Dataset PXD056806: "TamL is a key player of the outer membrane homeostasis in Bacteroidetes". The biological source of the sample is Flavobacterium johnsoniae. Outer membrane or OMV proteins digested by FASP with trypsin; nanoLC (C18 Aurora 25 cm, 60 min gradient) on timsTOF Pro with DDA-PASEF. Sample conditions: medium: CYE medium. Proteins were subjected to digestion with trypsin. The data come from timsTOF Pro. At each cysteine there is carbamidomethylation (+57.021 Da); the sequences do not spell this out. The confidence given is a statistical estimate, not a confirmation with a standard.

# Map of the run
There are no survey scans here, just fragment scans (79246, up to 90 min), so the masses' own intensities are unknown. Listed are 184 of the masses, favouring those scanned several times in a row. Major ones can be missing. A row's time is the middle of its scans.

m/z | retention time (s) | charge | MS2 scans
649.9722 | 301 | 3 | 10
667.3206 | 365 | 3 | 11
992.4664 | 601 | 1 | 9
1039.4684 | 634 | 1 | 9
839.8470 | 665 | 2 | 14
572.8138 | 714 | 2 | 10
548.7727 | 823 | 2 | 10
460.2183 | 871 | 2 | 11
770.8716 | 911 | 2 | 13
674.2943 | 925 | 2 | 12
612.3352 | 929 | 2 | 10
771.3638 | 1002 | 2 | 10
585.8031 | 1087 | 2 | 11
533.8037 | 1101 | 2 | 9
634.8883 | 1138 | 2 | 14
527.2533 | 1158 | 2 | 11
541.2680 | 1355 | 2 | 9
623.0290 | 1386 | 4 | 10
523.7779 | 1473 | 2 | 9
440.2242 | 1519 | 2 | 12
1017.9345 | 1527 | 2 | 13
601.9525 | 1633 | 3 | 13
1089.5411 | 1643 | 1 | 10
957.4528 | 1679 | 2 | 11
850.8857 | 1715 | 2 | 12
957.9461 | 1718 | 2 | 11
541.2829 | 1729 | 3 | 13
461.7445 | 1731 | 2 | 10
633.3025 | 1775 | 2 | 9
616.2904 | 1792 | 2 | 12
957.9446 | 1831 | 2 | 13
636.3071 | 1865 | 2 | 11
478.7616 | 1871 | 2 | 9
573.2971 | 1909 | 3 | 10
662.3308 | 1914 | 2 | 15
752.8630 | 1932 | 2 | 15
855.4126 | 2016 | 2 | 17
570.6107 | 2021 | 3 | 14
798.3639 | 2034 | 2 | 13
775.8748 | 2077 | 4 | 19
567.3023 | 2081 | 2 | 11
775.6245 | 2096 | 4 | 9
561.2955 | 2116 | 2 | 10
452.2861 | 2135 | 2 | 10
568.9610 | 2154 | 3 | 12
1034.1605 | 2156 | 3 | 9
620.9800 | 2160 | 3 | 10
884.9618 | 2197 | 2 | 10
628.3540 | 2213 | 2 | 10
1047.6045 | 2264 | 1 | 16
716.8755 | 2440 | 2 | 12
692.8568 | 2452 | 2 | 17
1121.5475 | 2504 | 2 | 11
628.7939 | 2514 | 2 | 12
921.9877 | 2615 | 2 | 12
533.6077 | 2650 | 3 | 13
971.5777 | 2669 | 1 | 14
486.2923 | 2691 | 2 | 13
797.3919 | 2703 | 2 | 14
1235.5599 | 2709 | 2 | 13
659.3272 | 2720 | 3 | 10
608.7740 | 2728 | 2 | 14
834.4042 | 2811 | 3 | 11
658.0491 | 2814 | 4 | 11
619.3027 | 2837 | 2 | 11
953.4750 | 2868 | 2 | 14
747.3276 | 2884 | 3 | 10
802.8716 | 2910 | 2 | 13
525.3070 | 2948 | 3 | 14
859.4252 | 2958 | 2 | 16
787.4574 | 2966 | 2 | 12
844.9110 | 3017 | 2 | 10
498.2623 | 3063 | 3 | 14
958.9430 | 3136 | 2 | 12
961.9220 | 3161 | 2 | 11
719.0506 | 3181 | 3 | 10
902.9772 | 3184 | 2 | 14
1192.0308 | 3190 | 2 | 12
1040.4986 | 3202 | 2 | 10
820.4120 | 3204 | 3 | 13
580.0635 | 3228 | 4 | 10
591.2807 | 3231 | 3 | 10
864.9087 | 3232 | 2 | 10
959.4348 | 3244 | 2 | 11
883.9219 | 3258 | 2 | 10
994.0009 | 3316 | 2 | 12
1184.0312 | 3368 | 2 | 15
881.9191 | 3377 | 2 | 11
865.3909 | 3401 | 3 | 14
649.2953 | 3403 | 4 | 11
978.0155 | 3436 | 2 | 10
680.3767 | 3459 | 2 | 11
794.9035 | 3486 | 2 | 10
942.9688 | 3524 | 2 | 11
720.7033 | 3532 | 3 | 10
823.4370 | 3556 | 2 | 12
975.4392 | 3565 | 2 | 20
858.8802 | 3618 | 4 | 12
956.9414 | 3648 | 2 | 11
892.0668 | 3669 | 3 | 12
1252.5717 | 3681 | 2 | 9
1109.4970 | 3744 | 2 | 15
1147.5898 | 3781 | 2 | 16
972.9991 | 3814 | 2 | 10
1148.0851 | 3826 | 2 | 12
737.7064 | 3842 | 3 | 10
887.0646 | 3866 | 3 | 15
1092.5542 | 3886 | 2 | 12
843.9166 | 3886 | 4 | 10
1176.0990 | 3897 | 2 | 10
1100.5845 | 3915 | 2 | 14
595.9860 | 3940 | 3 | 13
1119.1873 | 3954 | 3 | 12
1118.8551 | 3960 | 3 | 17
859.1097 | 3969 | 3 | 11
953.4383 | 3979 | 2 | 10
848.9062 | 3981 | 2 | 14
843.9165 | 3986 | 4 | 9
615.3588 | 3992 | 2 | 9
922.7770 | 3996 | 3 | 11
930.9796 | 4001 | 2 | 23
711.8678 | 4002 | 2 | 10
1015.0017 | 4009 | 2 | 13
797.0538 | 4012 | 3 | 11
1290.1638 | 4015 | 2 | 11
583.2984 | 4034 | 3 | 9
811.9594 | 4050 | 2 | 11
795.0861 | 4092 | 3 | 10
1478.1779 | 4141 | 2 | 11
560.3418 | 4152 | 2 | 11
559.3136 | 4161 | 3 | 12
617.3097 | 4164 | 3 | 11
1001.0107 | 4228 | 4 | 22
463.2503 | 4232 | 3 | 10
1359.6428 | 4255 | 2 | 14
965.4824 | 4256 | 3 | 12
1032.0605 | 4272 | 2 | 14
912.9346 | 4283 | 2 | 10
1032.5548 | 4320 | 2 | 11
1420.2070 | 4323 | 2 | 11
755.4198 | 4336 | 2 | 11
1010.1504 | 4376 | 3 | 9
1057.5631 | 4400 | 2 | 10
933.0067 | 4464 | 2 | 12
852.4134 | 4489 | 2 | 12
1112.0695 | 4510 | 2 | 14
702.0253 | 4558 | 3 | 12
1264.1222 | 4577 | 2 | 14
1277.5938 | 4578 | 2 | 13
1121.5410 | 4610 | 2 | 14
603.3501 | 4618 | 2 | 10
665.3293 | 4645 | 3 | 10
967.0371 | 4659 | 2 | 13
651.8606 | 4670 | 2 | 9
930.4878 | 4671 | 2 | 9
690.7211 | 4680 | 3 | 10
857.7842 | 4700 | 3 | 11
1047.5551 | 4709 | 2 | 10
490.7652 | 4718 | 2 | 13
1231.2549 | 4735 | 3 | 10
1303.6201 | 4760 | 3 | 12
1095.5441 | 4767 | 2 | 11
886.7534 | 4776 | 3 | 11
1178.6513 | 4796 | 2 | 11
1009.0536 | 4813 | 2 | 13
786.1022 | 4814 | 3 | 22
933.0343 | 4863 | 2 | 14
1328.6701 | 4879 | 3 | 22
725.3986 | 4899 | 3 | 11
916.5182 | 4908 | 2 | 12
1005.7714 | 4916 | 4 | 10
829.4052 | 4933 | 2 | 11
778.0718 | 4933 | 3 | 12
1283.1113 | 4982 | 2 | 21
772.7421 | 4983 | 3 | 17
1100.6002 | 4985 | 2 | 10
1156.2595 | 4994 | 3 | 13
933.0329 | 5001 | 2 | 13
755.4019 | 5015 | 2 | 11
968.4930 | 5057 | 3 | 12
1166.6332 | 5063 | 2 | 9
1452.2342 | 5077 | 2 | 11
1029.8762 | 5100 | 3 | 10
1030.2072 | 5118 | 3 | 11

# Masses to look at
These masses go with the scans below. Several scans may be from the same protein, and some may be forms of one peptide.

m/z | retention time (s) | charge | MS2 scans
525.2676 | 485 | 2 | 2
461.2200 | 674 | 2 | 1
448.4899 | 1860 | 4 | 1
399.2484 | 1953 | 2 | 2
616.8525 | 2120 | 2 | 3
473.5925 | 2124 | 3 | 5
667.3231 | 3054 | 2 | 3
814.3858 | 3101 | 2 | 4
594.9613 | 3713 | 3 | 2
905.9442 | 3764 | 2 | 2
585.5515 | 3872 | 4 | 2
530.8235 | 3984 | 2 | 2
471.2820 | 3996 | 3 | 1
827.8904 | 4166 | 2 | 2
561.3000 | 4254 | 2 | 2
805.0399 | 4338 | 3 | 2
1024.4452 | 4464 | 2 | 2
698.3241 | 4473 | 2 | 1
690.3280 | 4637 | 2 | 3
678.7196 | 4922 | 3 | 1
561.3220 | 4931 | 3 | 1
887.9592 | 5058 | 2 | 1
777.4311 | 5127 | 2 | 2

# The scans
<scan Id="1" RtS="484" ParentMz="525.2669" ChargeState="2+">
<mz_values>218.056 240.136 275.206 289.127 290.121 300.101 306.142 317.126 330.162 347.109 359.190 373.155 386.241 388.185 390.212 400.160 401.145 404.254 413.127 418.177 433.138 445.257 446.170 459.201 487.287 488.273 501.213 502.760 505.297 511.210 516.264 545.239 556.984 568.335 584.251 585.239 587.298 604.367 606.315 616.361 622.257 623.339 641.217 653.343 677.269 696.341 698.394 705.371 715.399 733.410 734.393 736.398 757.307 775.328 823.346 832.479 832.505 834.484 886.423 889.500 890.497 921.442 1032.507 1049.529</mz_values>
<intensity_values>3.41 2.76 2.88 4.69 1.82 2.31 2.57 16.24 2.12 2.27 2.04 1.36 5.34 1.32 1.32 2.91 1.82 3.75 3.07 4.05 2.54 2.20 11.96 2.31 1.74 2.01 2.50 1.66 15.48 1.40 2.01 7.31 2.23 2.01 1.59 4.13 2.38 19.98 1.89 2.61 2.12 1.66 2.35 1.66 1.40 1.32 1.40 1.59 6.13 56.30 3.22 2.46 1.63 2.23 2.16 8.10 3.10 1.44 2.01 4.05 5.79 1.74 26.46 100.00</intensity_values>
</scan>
First choice: CGVEVTEKK
Confidence in the match: 99%
Matched peaks:
218.06  b2
275.21  y2
317.13  b3
359.19  internal-TEK
386.24  y3-H2O
404.25  y3
418.18  a4
445.26  y8++
446.17  b4
487.29  y4-H2O
488.27  y4-NH3
505.30  y4
516.26  precursor-H2O++
545.24  b5
604.37  y5
715.40  y6-H2O
733.41  y6
757.31  b7-H2O
775.33  b7
832.48  y7
889.50  y8
1049.53  precursor

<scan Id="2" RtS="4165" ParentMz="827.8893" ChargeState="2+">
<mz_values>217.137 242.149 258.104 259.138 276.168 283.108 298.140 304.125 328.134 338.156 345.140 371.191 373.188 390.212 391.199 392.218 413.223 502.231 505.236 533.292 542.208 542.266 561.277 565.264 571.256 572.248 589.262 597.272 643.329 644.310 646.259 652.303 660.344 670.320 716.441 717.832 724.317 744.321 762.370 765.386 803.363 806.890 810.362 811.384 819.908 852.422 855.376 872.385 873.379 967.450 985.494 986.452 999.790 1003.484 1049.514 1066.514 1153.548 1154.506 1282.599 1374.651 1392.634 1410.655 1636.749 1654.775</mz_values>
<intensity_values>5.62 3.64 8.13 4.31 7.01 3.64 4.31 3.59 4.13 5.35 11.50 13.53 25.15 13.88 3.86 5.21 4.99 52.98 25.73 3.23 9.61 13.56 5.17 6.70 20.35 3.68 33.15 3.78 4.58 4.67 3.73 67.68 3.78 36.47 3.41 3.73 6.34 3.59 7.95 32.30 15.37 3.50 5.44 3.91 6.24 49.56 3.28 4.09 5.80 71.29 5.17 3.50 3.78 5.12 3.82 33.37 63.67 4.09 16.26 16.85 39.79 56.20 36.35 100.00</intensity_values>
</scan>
First choice: MLQESVDSLFDNTR
Confidence in the match: 99%
Matched peaks:
217.14  a2
242.15  internal-LQ
259.14  y2-NH3
276.17  y2
345.14  internal-QES
371.19  internal-LQE
373.19  b3
390.21  y3
502.23  b4
505.24  y4
571.26  b5-H2O
572.25  b5-NH3
589.26  b5
652.30  y5
670.32  b6-H2O
762.37  y13++
765.39  y6
803.36  b7
852.42  y7
872.39  b8-H2O
873.38  b8-NH3
967.45  y8
986.45  b9-NH3
1003.48  b9
1066.51  y9
1153.55  y10
1282.60  y11
1392.63  y12-H2O
1410.66  y12
1654.78  precursor

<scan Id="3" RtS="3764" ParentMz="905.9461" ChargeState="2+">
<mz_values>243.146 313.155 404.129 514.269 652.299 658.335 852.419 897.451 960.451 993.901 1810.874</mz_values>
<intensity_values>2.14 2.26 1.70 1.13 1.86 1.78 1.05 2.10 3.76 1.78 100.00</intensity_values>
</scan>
Compared with scan 2, this peptide measures about 156.11 Da heavier. The peaks in common include scan 2's y5 and y7. Shifted by that mass: scan 2's b4 to 658.34 (b5 here).
First choice: RMLQESVDSLFDNTR
Confidence in the match: 60%
Matched peaks:
652.30  y5
658.34  b5
852.42  y7
1810.87  precursor

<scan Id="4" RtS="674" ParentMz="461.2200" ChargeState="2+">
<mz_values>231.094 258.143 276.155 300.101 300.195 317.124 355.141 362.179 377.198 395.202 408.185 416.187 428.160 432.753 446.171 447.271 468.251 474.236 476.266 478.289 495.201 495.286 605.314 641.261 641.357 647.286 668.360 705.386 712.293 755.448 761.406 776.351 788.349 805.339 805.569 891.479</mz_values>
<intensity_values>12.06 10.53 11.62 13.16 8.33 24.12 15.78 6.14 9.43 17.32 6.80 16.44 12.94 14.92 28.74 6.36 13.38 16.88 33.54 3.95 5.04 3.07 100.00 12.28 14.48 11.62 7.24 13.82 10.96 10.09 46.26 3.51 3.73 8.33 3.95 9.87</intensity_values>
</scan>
Relative to scan 1, this peptide measures about 128.09 Da lighter. Shared peaks include scan 1's b3 and b4. Moved by the same mass: that scan's y3 to 276.16 (y2 here), y4 to 377.20 (y3 here), y5 to 476.27 (y4 here), y6 to 605.31 (y5 here), y8 to 761.41 (y7 here).
First choice: CGVEVTEK
Confidence in the match: 99%
Matched peaks:
258.14  y2-H2O
276.16  y2
317.12  b3
377.20  y3
428.16  b4-H2O
446.17  b4
476.27  y4
605.31  y5
761.41  y7

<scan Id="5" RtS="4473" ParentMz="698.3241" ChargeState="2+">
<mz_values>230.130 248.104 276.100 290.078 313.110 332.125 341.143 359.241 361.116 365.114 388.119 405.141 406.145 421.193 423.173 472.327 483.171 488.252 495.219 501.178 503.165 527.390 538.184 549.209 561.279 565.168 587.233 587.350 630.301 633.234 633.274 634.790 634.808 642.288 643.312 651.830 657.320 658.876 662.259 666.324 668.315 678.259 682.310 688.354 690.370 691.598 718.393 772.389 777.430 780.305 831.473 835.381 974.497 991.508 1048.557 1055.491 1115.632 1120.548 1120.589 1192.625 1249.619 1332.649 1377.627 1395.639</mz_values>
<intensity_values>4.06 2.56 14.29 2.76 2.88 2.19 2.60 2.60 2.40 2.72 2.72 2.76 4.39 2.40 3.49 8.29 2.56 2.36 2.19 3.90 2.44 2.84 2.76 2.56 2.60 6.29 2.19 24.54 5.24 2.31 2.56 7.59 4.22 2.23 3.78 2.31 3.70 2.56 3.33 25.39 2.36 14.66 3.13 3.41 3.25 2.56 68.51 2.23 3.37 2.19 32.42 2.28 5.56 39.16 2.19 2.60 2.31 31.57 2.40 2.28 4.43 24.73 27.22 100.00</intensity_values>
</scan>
First choice: M[+15.9949]GAECIMDLLAR
Confidence in the match: 99%
Matched peaks:
248.10  a3
276.10  b3
290.08  internal-EC
341.14  b4-CH4SO
359.24  y3
361.12  internal-AEC
405.14  b4
472.33  y4
501.18  b5-CH4SO
565.17  b5
587.35  y5
666.32  precursor-CH4SO++
678.26  b6
718.39  y6
831.47  y7
974.50  y8-NH3
991.51  y8
1120.55  y9
1395.64  precursor

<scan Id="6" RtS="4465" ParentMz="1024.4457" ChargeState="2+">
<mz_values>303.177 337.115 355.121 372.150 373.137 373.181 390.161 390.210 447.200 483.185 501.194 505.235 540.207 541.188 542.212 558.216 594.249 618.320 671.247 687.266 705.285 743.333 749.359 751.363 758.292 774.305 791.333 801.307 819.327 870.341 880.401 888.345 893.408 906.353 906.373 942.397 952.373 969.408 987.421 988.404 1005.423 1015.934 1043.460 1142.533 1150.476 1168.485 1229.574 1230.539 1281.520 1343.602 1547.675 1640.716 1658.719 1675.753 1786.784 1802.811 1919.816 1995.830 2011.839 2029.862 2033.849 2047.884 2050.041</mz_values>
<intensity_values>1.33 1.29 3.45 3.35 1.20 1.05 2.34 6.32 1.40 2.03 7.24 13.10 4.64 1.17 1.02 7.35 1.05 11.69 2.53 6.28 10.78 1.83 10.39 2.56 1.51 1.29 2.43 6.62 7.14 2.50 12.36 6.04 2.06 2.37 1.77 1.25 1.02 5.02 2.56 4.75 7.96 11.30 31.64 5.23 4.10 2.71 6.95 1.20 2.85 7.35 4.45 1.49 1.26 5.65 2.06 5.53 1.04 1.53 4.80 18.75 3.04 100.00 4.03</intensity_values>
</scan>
First choice: EDQQGFNSVYMMLDSGAR
Confidence in the match: 99%
Matched peaks:
303.18  y3
355.12  b3-H2O
372.15  internal-DQQ
373.14  b3
373.18  y4-NH3
390.21  y4
447.20  internal-QGFN
483.19  b4-H2O
501.19  b4
505.24  y5
540.21  b5-H2O
541.19  b5-NH3
558.22  b5
618.32  y6
687.27  b6-H2O
705.29  b6
749.36  y7
791.33  a7
801.31  b7-H2O
819.33  b7
880.40  y8
888.35  b8-H2O
893.41  y16-H2O++
906.35  b8
987.42  b9-H2O
988.40  b9-NH3
1005.42  b9
1015.93  precursor-NH3++
1043.46  y9
1142.53  y10
1150.48  b10-H2O
1168.49  b10
1229.57  y11
1281.52  b11-H2O
1343.60  y12
1547.68  y14
1658.72  y15-NH3
1675.75  y15
1786.78  y16-NH3
2047.88  precursor

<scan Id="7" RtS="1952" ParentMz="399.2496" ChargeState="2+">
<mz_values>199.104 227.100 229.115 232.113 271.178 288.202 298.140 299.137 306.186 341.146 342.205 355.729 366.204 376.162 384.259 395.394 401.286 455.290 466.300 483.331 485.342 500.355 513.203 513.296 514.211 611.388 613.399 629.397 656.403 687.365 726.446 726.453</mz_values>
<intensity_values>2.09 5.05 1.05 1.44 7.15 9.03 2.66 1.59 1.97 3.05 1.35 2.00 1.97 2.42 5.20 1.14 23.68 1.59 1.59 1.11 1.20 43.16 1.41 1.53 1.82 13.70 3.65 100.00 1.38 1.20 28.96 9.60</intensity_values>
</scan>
First choice: APEVILR
Confidence in the match: 99%
Matched peaks:
227.10  internal-PE
271.18  y2-NH3
288.20  y2
298.14  b3
384.26  y3-NH3
401.29  y3
483.33  y4-NH3
500.36  y4
611.39  y5-H2O
629.40  y5
726.45  y6

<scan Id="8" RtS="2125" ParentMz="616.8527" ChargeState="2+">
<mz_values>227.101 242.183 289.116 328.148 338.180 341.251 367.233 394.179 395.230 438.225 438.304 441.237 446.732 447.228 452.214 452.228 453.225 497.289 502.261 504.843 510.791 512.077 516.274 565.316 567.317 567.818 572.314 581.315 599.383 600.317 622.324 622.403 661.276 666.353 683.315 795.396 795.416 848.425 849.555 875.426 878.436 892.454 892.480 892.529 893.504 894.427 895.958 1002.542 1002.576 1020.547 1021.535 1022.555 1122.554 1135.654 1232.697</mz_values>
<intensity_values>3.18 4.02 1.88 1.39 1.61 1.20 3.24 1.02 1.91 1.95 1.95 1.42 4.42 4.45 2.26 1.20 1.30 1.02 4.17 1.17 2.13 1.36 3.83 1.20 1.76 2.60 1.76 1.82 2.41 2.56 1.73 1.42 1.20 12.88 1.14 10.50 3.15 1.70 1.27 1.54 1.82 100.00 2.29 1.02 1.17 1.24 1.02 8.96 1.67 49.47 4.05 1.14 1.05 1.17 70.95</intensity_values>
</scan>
First choice: VLKPETINYR
Confidence in the match: 99%
Matched peaks:
227.10  internal-PE
242.18  internal-LK
328.15  internal-PET
338.18  y2
341.25  b3
438.23  y7-NH3++
438.30  b4
446.73  y7++
452.23  y3
502.26  y8-NH3++
565.32  y4
567.32  y9++
666.35  y5
795.40  y6
875.43  y7-NH3
892.45  y7
1002.54  y8-H2O
1020.55  y8
1232.70  precursor

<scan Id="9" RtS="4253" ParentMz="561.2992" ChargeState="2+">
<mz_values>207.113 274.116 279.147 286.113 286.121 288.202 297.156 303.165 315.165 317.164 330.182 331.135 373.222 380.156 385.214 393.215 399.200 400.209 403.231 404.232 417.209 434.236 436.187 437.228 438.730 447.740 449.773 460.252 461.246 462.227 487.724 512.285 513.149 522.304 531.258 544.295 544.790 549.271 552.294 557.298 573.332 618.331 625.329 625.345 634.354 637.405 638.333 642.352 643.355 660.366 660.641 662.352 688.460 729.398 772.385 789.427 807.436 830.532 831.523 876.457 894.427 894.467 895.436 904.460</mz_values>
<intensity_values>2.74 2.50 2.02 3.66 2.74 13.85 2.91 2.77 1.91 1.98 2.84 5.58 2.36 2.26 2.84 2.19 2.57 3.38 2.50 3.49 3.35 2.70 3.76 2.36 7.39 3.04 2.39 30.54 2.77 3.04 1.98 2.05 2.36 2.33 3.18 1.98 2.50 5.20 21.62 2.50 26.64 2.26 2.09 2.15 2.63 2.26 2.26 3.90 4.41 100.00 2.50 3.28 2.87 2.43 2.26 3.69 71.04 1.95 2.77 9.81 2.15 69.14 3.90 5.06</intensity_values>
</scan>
First choice: GGLSFSLGDIR
Confidence in the match: 99%
Matched peaks:
288.20  y2
297.16  b4-H2O
315.17  b4
385.21  y3-H2O
403.23  y3
434.24  a5
438.73  y8-H2O++
447.74  y8++
460.25  y4
462.23  b5
531.26  b6-H2O
549.27  b6
552.29  precursor-H2O++
573.33  y5
634.35  a7
642.35  y6-H2O
660.37  y6
662.35  b7
789.43  y7-H2O
807.44  y7
876.46  y8-H2O
894.47  y8

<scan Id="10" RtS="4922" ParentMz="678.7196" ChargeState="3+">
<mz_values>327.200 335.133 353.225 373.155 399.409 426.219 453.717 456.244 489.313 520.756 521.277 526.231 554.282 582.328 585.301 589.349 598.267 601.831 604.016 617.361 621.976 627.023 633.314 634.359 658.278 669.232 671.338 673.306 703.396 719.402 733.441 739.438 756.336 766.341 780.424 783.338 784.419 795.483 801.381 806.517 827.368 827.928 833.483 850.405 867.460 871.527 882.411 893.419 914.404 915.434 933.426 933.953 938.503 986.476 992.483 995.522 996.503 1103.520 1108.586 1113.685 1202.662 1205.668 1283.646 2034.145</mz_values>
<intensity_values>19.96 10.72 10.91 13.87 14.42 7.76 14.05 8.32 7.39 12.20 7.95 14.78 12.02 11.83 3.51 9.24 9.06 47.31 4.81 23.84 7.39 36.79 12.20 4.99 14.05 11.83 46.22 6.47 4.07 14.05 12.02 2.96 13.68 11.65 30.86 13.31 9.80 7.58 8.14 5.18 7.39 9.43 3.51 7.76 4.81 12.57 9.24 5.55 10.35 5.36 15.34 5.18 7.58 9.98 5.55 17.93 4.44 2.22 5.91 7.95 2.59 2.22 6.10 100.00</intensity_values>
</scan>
First choice: VGHINLVVPIAHIWYFR
Confidence in the match: 90%
Matched peaks:
521.28  b5
601.83  y9++
617.36  b12-NH3++
671.34  y4
733.44  b7
784.42  y5
1113.69  b11
1202.66  y9
2034.15  precursor

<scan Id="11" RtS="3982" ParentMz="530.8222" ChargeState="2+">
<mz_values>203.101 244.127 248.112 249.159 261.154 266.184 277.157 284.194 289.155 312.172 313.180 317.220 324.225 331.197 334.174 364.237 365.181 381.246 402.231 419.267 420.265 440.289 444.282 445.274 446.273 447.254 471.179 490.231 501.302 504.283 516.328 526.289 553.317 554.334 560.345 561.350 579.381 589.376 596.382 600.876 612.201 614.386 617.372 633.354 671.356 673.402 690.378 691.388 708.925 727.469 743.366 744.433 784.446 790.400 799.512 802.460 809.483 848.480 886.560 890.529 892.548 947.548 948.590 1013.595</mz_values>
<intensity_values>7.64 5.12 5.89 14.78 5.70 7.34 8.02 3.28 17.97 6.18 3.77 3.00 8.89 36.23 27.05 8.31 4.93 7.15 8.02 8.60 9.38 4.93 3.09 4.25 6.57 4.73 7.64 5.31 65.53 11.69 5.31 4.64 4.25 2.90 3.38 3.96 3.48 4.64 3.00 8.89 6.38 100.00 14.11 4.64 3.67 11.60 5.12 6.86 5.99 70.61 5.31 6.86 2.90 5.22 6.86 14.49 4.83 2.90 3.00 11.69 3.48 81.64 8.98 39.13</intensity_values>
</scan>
First choice: IGYILGLPSK
Confidence in the match: 99%
Matched peaks:
284.19  internal-ILG
331.20  y3
334.17  b3
364.24  y7++
381.25  internal-LGLP
419.27  a4
444.28  y4
447.25  b4
501.30  y5
560.35  b5
596.38  y6-H2O
614.39  y6
617.37  b6
727.47  y7
809.48  b8-H2O
890.53  y8
947.55  y9
Likely co-fragmented peptide: TAAFAIPIIHQLHR (3+, m/z 529.97): b3 244.13, y4 553.32, y5 690.38, y8 1013.60

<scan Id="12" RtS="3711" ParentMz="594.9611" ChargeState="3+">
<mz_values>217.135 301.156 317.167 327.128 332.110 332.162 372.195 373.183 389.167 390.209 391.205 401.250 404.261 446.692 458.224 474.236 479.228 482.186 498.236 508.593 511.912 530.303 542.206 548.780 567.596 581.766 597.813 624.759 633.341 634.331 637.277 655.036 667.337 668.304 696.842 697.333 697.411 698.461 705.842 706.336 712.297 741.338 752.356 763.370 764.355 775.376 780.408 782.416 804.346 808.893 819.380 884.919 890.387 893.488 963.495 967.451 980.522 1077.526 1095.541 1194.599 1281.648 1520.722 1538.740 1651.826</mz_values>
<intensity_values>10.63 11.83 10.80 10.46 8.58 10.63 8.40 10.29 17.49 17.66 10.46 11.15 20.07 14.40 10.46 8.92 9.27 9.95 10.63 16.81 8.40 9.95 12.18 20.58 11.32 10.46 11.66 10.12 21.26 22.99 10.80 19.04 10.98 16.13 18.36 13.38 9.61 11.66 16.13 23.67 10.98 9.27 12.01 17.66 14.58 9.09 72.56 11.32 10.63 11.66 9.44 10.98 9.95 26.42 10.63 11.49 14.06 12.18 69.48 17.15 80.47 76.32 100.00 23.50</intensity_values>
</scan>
Relative to scan 2, the neutral mass is about 128.10 Da heavier. Moved by the same mass: scan 2's y2 to 404.26 (y3 here), y4 to 633.34 (y5 here), y5 to 780.41 (y6 here), y6 to 893.49 (y7 here), y7 to 980.52 (y8 here).
First choice: MLQESVDSLFDNTRK
Confidence in the match: 99%
Matched peaks:
217.14  a2
317.17  y5++
389.17  internal-SVDS
404.26  y3
458.22  internal-LQES
597.81  y10++
633.34  y5
696.84  y12-H2O++
697.33  y12-NH3++
705.84  y12++
763.37  y6-NH3
780.41  y6
890.39  b8
893.49  y7
963.50  y8-NH3
980.52  y8
1077.53  y9-H2O
1095.54  y9
1194.60  y10
1281.65  y11
1520.72  y13-H2O
1538.74  y13
1651.83  y14

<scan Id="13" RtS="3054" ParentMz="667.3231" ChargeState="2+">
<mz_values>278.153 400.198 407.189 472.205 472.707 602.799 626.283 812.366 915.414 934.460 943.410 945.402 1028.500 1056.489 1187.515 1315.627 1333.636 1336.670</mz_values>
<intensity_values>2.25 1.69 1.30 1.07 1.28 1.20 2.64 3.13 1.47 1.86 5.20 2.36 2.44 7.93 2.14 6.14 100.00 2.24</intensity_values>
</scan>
First choice: ENRPEWMIMK
Confidence in the match: 99%
Matched peaks:
278.15  y2
400.20  b3
472.21  b7++
472.71  b7++ isotope
602.80  y9++
626.28  b5
812.37  b6
915.41  a7
934.46  y7
943.41  b7
1028.50  a8
1056.49  b8
1187.52  b9
1333.64  precursor

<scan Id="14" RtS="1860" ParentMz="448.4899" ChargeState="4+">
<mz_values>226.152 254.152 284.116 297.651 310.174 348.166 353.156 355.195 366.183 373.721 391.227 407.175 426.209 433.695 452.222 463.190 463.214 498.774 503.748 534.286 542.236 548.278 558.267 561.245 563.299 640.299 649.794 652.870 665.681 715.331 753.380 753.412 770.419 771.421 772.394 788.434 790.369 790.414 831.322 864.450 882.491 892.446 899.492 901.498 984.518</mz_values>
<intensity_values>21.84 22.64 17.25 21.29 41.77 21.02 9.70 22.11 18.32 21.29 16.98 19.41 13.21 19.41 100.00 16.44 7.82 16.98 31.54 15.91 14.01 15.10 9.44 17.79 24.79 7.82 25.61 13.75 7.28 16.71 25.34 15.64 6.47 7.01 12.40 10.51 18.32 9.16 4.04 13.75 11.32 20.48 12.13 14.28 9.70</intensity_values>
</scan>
Compared with scan 8, the neutral mass is about 558.24 Da heavier. The peaks in common include that scan's y3 and y7. Shifted by that mass: that scan's b3 to 899.49 (b8 here).
First choice: ESRGEVLKPETINYR
Confidence in the match: 90%
Matched peaks:
355.20  internal-KPE
452.22  y3
498.77  b9++
548.28  y4-NH3
563.30  b10++
640.30  b6-H2O
753.38  b7-H2O
892.45  y7
899.49  b8

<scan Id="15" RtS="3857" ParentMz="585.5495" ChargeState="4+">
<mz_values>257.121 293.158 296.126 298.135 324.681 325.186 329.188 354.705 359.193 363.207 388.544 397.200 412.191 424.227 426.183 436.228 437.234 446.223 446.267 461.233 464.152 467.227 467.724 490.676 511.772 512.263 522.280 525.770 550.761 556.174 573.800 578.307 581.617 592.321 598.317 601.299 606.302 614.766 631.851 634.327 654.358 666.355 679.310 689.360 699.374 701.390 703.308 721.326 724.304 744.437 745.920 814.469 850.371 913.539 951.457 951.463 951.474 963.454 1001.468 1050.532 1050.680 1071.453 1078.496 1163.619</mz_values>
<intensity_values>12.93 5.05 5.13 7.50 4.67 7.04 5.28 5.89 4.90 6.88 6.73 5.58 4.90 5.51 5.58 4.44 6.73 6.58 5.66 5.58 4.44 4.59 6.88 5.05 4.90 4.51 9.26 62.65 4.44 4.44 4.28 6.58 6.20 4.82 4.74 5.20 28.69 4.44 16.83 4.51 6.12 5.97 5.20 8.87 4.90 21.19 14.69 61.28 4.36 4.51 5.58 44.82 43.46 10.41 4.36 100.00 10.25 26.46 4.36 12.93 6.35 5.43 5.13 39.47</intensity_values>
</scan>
First choice: RLHDVSQDVIVNIEDCGTLR
Confidence in the match: 99%
Matched peaks:
388.54  b10+++
446.27  y4
467.23  b8-H2O++
467.72  b8-NH3++
522.28  b4
525.77  b9++
573.80  b10-NH3++
606.30  y5
631.85  b11++
721.33  y6
850.37  y7
951.46  b8
963.45  y8
1050.53  b9
1163.62  b10

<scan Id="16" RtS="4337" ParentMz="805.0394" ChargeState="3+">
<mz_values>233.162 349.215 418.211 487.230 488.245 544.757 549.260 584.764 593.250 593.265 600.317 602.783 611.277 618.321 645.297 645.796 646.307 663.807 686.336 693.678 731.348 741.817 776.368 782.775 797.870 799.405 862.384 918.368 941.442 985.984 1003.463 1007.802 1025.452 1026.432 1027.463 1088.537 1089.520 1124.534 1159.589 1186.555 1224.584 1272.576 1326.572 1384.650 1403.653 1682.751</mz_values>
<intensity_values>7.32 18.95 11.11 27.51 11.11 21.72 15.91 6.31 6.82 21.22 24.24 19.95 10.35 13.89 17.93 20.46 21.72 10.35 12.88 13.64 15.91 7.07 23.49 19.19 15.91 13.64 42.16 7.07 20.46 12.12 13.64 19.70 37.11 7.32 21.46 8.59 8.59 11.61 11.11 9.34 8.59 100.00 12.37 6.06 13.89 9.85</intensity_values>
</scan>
First choice: NIREDQQGFNSVYMMLDS[-18.0106]GAR
Confidence in the match: 20%
Also possible: NIREDQQGFNSVYMMLD[-18.0106]SGAR (15%)
Matched peaks (top candidate):
487.23  y5
544.76  b9++
593.27  b10-NH3++
600.32  y6
611.28  b5-NH3
645.30  b11++
645.80  b11++ isotope
731.35  y7
776.37  b13++
862.38  y8
941.44  b8
1025.45  y9
1124.53  y10
1272.58  b11-NH3
1682.75  b14

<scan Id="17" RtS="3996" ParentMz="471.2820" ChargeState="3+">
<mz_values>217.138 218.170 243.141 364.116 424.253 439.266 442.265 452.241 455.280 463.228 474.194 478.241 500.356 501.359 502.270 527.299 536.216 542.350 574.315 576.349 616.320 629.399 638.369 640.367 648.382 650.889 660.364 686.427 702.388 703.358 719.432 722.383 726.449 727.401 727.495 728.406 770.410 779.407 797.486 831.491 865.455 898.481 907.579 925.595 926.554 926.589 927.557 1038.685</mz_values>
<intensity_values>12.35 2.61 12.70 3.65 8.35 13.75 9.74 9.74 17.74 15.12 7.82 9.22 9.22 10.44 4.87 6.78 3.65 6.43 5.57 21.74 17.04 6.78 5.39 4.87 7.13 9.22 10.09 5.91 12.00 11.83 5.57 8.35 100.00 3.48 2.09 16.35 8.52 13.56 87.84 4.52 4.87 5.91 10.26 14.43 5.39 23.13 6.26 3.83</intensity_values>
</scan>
Against scan 7, the neutral mass is about 614.34 Da heavier. Shared peaks include that scan's y4, y5 and y6.
First choice: LMEIKAPEVILR
Confidence in the match: 99%
Matched peaks:
217.14  a2
442.27  internal-EIKA
500.36  y4
502.27  internal-MEIK
629.40  y5
726.45  y6
797.49  y7
907.58  y8-H2O
925.60  y8
1038.69  y9

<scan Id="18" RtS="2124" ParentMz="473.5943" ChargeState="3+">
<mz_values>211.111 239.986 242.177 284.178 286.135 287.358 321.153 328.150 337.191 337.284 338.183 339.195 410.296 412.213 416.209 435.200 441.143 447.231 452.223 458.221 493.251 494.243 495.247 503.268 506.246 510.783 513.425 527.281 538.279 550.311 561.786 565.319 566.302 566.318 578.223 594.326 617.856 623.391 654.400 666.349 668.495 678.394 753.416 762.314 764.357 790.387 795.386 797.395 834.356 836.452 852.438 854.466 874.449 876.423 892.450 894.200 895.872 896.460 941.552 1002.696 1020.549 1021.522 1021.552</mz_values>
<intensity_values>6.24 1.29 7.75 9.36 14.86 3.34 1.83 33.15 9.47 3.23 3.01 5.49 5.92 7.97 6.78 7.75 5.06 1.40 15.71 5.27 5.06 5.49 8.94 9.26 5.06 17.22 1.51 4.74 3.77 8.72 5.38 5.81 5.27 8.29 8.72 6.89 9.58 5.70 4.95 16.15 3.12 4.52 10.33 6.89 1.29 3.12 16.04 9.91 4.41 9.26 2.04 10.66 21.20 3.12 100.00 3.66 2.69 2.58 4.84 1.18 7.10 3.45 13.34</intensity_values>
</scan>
Compared with scan 8, this peptide measures about 186.07 Da heavier. Recurring here: scan 8's y2, y3, y4, y5, y6, y7 and y8.
First choice: GEVLKPETINYR
Confidence in the match: 99%
Matched peaks:
286.14  b3
321.15  y2-NH3
328.15  internal-PET
338.18  y2
435.20  y3-NH3
452.22  y3
510.78  y8++
565.32  y4
666.35  y5
753.42  b7
795.39  y6
836.45  b8-H2O
854.47  b8
874.45  y7-H2O
892.45  y7
1020.55  y8

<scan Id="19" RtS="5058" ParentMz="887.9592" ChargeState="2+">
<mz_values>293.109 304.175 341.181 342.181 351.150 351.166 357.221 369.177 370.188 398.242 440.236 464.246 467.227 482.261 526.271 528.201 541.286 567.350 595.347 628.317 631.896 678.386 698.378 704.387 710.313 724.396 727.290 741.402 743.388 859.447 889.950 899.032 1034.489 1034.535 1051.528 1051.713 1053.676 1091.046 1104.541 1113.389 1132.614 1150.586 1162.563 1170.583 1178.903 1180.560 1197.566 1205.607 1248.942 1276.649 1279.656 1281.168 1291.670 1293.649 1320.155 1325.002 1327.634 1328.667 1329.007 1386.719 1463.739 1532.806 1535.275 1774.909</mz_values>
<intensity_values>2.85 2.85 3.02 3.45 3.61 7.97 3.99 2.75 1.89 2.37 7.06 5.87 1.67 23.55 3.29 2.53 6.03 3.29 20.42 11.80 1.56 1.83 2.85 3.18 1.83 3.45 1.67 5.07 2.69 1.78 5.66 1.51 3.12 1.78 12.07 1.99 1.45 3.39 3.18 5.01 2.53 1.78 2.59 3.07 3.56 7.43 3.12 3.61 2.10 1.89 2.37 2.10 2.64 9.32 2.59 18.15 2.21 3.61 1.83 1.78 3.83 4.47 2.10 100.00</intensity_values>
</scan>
First choice: [-18.0106]-EGLSILEYFISTHGAR
Confidence in the match: 75%
Matched peaks:
341.18  a4
351.17  b4-H2O
369.18  b4
440.24  y4
464.25  b5-H2O
482.26  b5
526.27  y9++
541.29  y5
567.35  a6
595.35  b6
628.32  y6
724.40  b7
741.40  y7
1051.53  y9
1162.56  y10-H2O
1293.65  y11
1774.91  precursor

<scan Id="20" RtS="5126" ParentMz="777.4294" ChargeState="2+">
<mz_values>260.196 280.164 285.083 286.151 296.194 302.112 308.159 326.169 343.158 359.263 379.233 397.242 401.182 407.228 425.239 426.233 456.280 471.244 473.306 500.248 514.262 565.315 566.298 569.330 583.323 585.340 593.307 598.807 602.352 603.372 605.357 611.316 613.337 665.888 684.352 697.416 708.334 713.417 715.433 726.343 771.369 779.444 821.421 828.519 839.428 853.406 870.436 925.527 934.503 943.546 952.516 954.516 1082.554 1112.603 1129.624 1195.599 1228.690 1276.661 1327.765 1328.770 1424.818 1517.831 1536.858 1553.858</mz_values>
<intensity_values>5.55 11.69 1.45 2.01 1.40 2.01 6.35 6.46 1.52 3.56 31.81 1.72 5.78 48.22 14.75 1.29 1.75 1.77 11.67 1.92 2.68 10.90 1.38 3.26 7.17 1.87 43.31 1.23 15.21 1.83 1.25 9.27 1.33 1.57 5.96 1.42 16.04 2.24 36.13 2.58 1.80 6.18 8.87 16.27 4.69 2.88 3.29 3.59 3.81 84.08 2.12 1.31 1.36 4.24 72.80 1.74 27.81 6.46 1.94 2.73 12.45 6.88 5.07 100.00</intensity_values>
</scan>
First choice: EPVVWDILENVIK
Confidence in the match: 99%
Matched peaks:
260.20  y2
296.19  internal-PVV
302.11  internal-WD
308.16  b3-H2O
326.17  b3
343.16  internal-ENV
359.26  y3
397.24  a4
401.18  internal-VWD
407.23  b4-H2O
425.24  b4
456.28  y4-NH3
471.24  internal-DILE
473.31  y4
500.25  internal-VVWD
514.26  internal-VWDI
565.32  y9++
583.32  a5
593.31  b5-H2O
602.35  y5
611.32  b5
697.42  y6-H2O
708.33  b6-H2O
715.43  y6
726.34  b6
821.42  b7-H2O
828.52  y7
839.43  b7
925.53  y8-H2O
934.50  b8-H2O
943.55  y8
952.52  b8
1112.60  y9-NH3
1129.62  y9
1195.60  b10
1228.69  y10
1276.66  b11-H2O
1327.77  y11
1328.77  y11 isotope
1424.82  y12
1553.86  precursor

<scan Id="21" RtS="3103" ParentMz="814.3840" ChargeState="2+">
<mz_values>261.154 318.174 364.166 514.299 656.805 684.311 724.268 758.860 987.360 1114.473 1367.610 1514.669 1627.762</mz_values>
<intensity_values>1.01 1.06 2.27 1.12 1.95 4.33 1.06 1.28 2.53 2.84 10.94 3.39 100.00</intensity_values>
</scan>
First choice: IFGPVKDFECACGK
Confidence in the match: 90%
Matched peaks:
364.17  y3
514.30  b5
684.31  y12++
724.27  y6
1114.47  y9
1367.61  y12
1514.67  y13
1627.76  precursor

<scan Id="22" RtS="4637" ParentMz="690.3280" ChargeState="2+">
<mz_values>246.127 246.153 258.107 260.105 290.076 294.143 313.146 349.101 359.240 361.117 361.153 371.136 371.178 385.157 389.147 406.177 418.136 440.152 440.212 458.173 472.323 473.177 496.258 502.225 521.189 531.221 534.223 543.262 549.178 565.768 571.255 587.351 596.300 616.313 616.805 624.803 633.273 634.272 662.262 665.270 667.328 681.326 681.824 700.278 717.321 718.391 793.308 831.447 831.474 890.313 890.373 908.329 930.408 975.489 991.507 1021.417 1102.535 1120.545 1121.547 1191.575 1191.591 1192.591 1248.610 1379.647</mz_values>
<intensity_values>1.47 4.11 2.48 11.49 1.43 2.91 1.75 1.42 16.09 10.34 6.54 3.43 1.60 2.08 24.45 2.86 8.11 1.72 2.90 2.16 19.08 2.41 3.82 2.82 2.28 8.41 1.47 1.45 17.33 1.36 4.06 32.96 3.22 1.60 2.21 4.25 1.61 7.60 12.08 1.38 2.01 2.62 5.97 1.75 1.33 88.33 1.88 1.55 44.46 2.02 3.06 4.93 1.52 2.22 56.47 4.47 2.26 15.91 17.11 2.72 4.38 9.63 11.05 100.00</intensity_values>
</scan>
Relative to scan 5, the neutral mass is about 15.99 Da lighter. Recurring here: that scan's y3, y4, y5, y6, y7, y8 and y9. Moved by the same mass: scan 5's b3 to 260.11, b4 to 389.15, b5 to 549.18, b6 to 662.26.
First choice: MGAECIMDLLAR
Confidence in the match: 99%
Matched peaks:
246.15  y2
258.11  internal-GAE
260.11  b3
359.24  y3
361.12  internal-AEC
361.15  a4
371.14  b4-H2O
389.15  b4
418.14  internal-GAEC
472.32  y4
496.26  y8++
549.18  b5
587.35  y5
596.30  y10++
624.80  y11++
634.27  a6
662.26  b6
681.33  precursor-H2O++
681.82  precursor-NH3++
718.39  y6
793.31  b7
831.47  y7
890.31  b8-H2O
908.33  b8
991.51  y8
1021.42  b9
1102.54  y9-H2O
1120.55  y9
1121.55  y9 isotope
1191.59  y10
1248.61  y11
1379.65  precursor

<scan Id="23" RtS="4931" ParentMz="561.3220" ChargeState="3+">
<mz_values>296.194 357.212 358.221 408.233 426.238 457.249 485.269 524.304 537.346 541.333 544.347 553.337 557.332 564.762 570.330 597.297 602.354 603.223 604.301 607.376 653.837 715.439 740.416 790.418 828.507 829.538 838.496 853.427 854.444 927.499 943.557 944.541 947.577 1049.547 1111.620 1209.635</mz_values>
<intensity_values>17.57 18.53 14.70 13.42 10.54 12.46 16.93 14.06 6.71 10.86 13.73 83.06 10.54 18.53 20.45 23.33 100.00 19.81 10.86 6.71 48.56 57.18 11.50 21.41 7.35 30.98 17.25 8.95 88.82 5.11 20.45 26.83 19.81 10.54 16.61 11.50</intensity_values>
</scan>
Relative to scan 20, this peptide measures about 128.10 Da heavier. Shared peaks include scan 20's y5, y6, y7 and y8. Moved by the same mass: that scan's b4 to 553.34 (b5 here), b6 to 854.44 (b7 here).
First choice: KEPVVWDILENVIK
Confidence in the match: 90%
Matched peaks:
358.22  y6++
553.34  b5
602.35  y5
653.84  b11-NH3++
715.44  y6
828.51  y7
854.44  b7
943.56  y8
1111.62  y9-H2O
1209.64  b10

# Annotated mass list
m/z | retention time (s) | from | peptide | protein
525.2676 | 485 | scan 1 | CGVEVTEKK | rpoC
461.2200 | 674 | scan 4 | CGVEVTEK | rpoC
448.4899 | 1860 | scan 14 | ESRGEVLKPETINYR | rpoC
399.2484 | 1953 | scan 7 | APEVILR | rpoC
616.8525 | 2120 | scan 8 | VLKPETINYR | rpoC
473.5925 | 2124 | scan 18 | GEVLKPETINYR | rpoC
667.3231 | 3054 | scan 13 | ENRPEWMIMK | rpoC
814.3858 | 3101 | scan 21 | IFGPVKDFECACGK | rpoC
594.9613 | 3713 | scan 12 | MLQESVDSLFDNTRK | rpoC
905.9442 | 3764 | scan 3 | RMLQESVDSLFDNTR (uncertain) | rpoC, if the peptide is right
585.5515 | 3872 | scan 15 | RLHDVSQDVIVNIEDCGTLR | rpoC
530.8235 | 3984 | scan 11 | IGYILGLPSK | rpoC
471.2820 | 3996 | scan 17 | LMEIKAPEVILR | rpoC
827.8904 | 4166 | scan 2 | MLQESVDSLFDNTR | rpoC
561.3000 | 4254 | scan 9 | GGLSFSLGDIR | rpoC
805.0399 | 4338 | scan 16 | NIREDQQGFNSVYMMLDS[-18.0106]GAR (only a guess) | rpoC, if the peptide is right
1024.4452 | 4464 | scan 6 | EDQQGFNSVYMMLDSGAR | rpoC
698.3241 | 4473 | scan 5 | M[+15.9949]GAECIMDLLAR | rpoC
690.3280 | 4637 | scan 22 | MGAECIMDLLAR | rpoC
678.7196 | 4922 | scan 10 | VGHINLVVPIAHIWYFR | rpoC
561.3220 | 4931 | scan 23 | KEPVVWDILENVIK | rpoC
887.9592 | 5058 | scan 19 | [-18.0106]-EGLSILEYFISTHGAR (uncertain) | rpoC, if the peptide is right
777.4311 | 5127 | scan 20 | EPVVWDILENVIK | rpoC

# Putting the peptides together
- Scans 1, 2, 4, 5, 6, 7, 8, 9, 10, 11, 12, 13, 14, 15, 17, 18, 20, 21, 22 and 23: 19 peptides of DNA-directed RNA polymerase subunit beta' (rpoC, A5FIJ4). These scans cover residues 33-47, 61-74, 88-96, 102-118, 124-133, 197-208, 252-261, 303-314, 319-333, 425-438, 655-665, 723-740 and 814-833 of its 1436 residues. Scans 3, 16 and 19 may belong here too.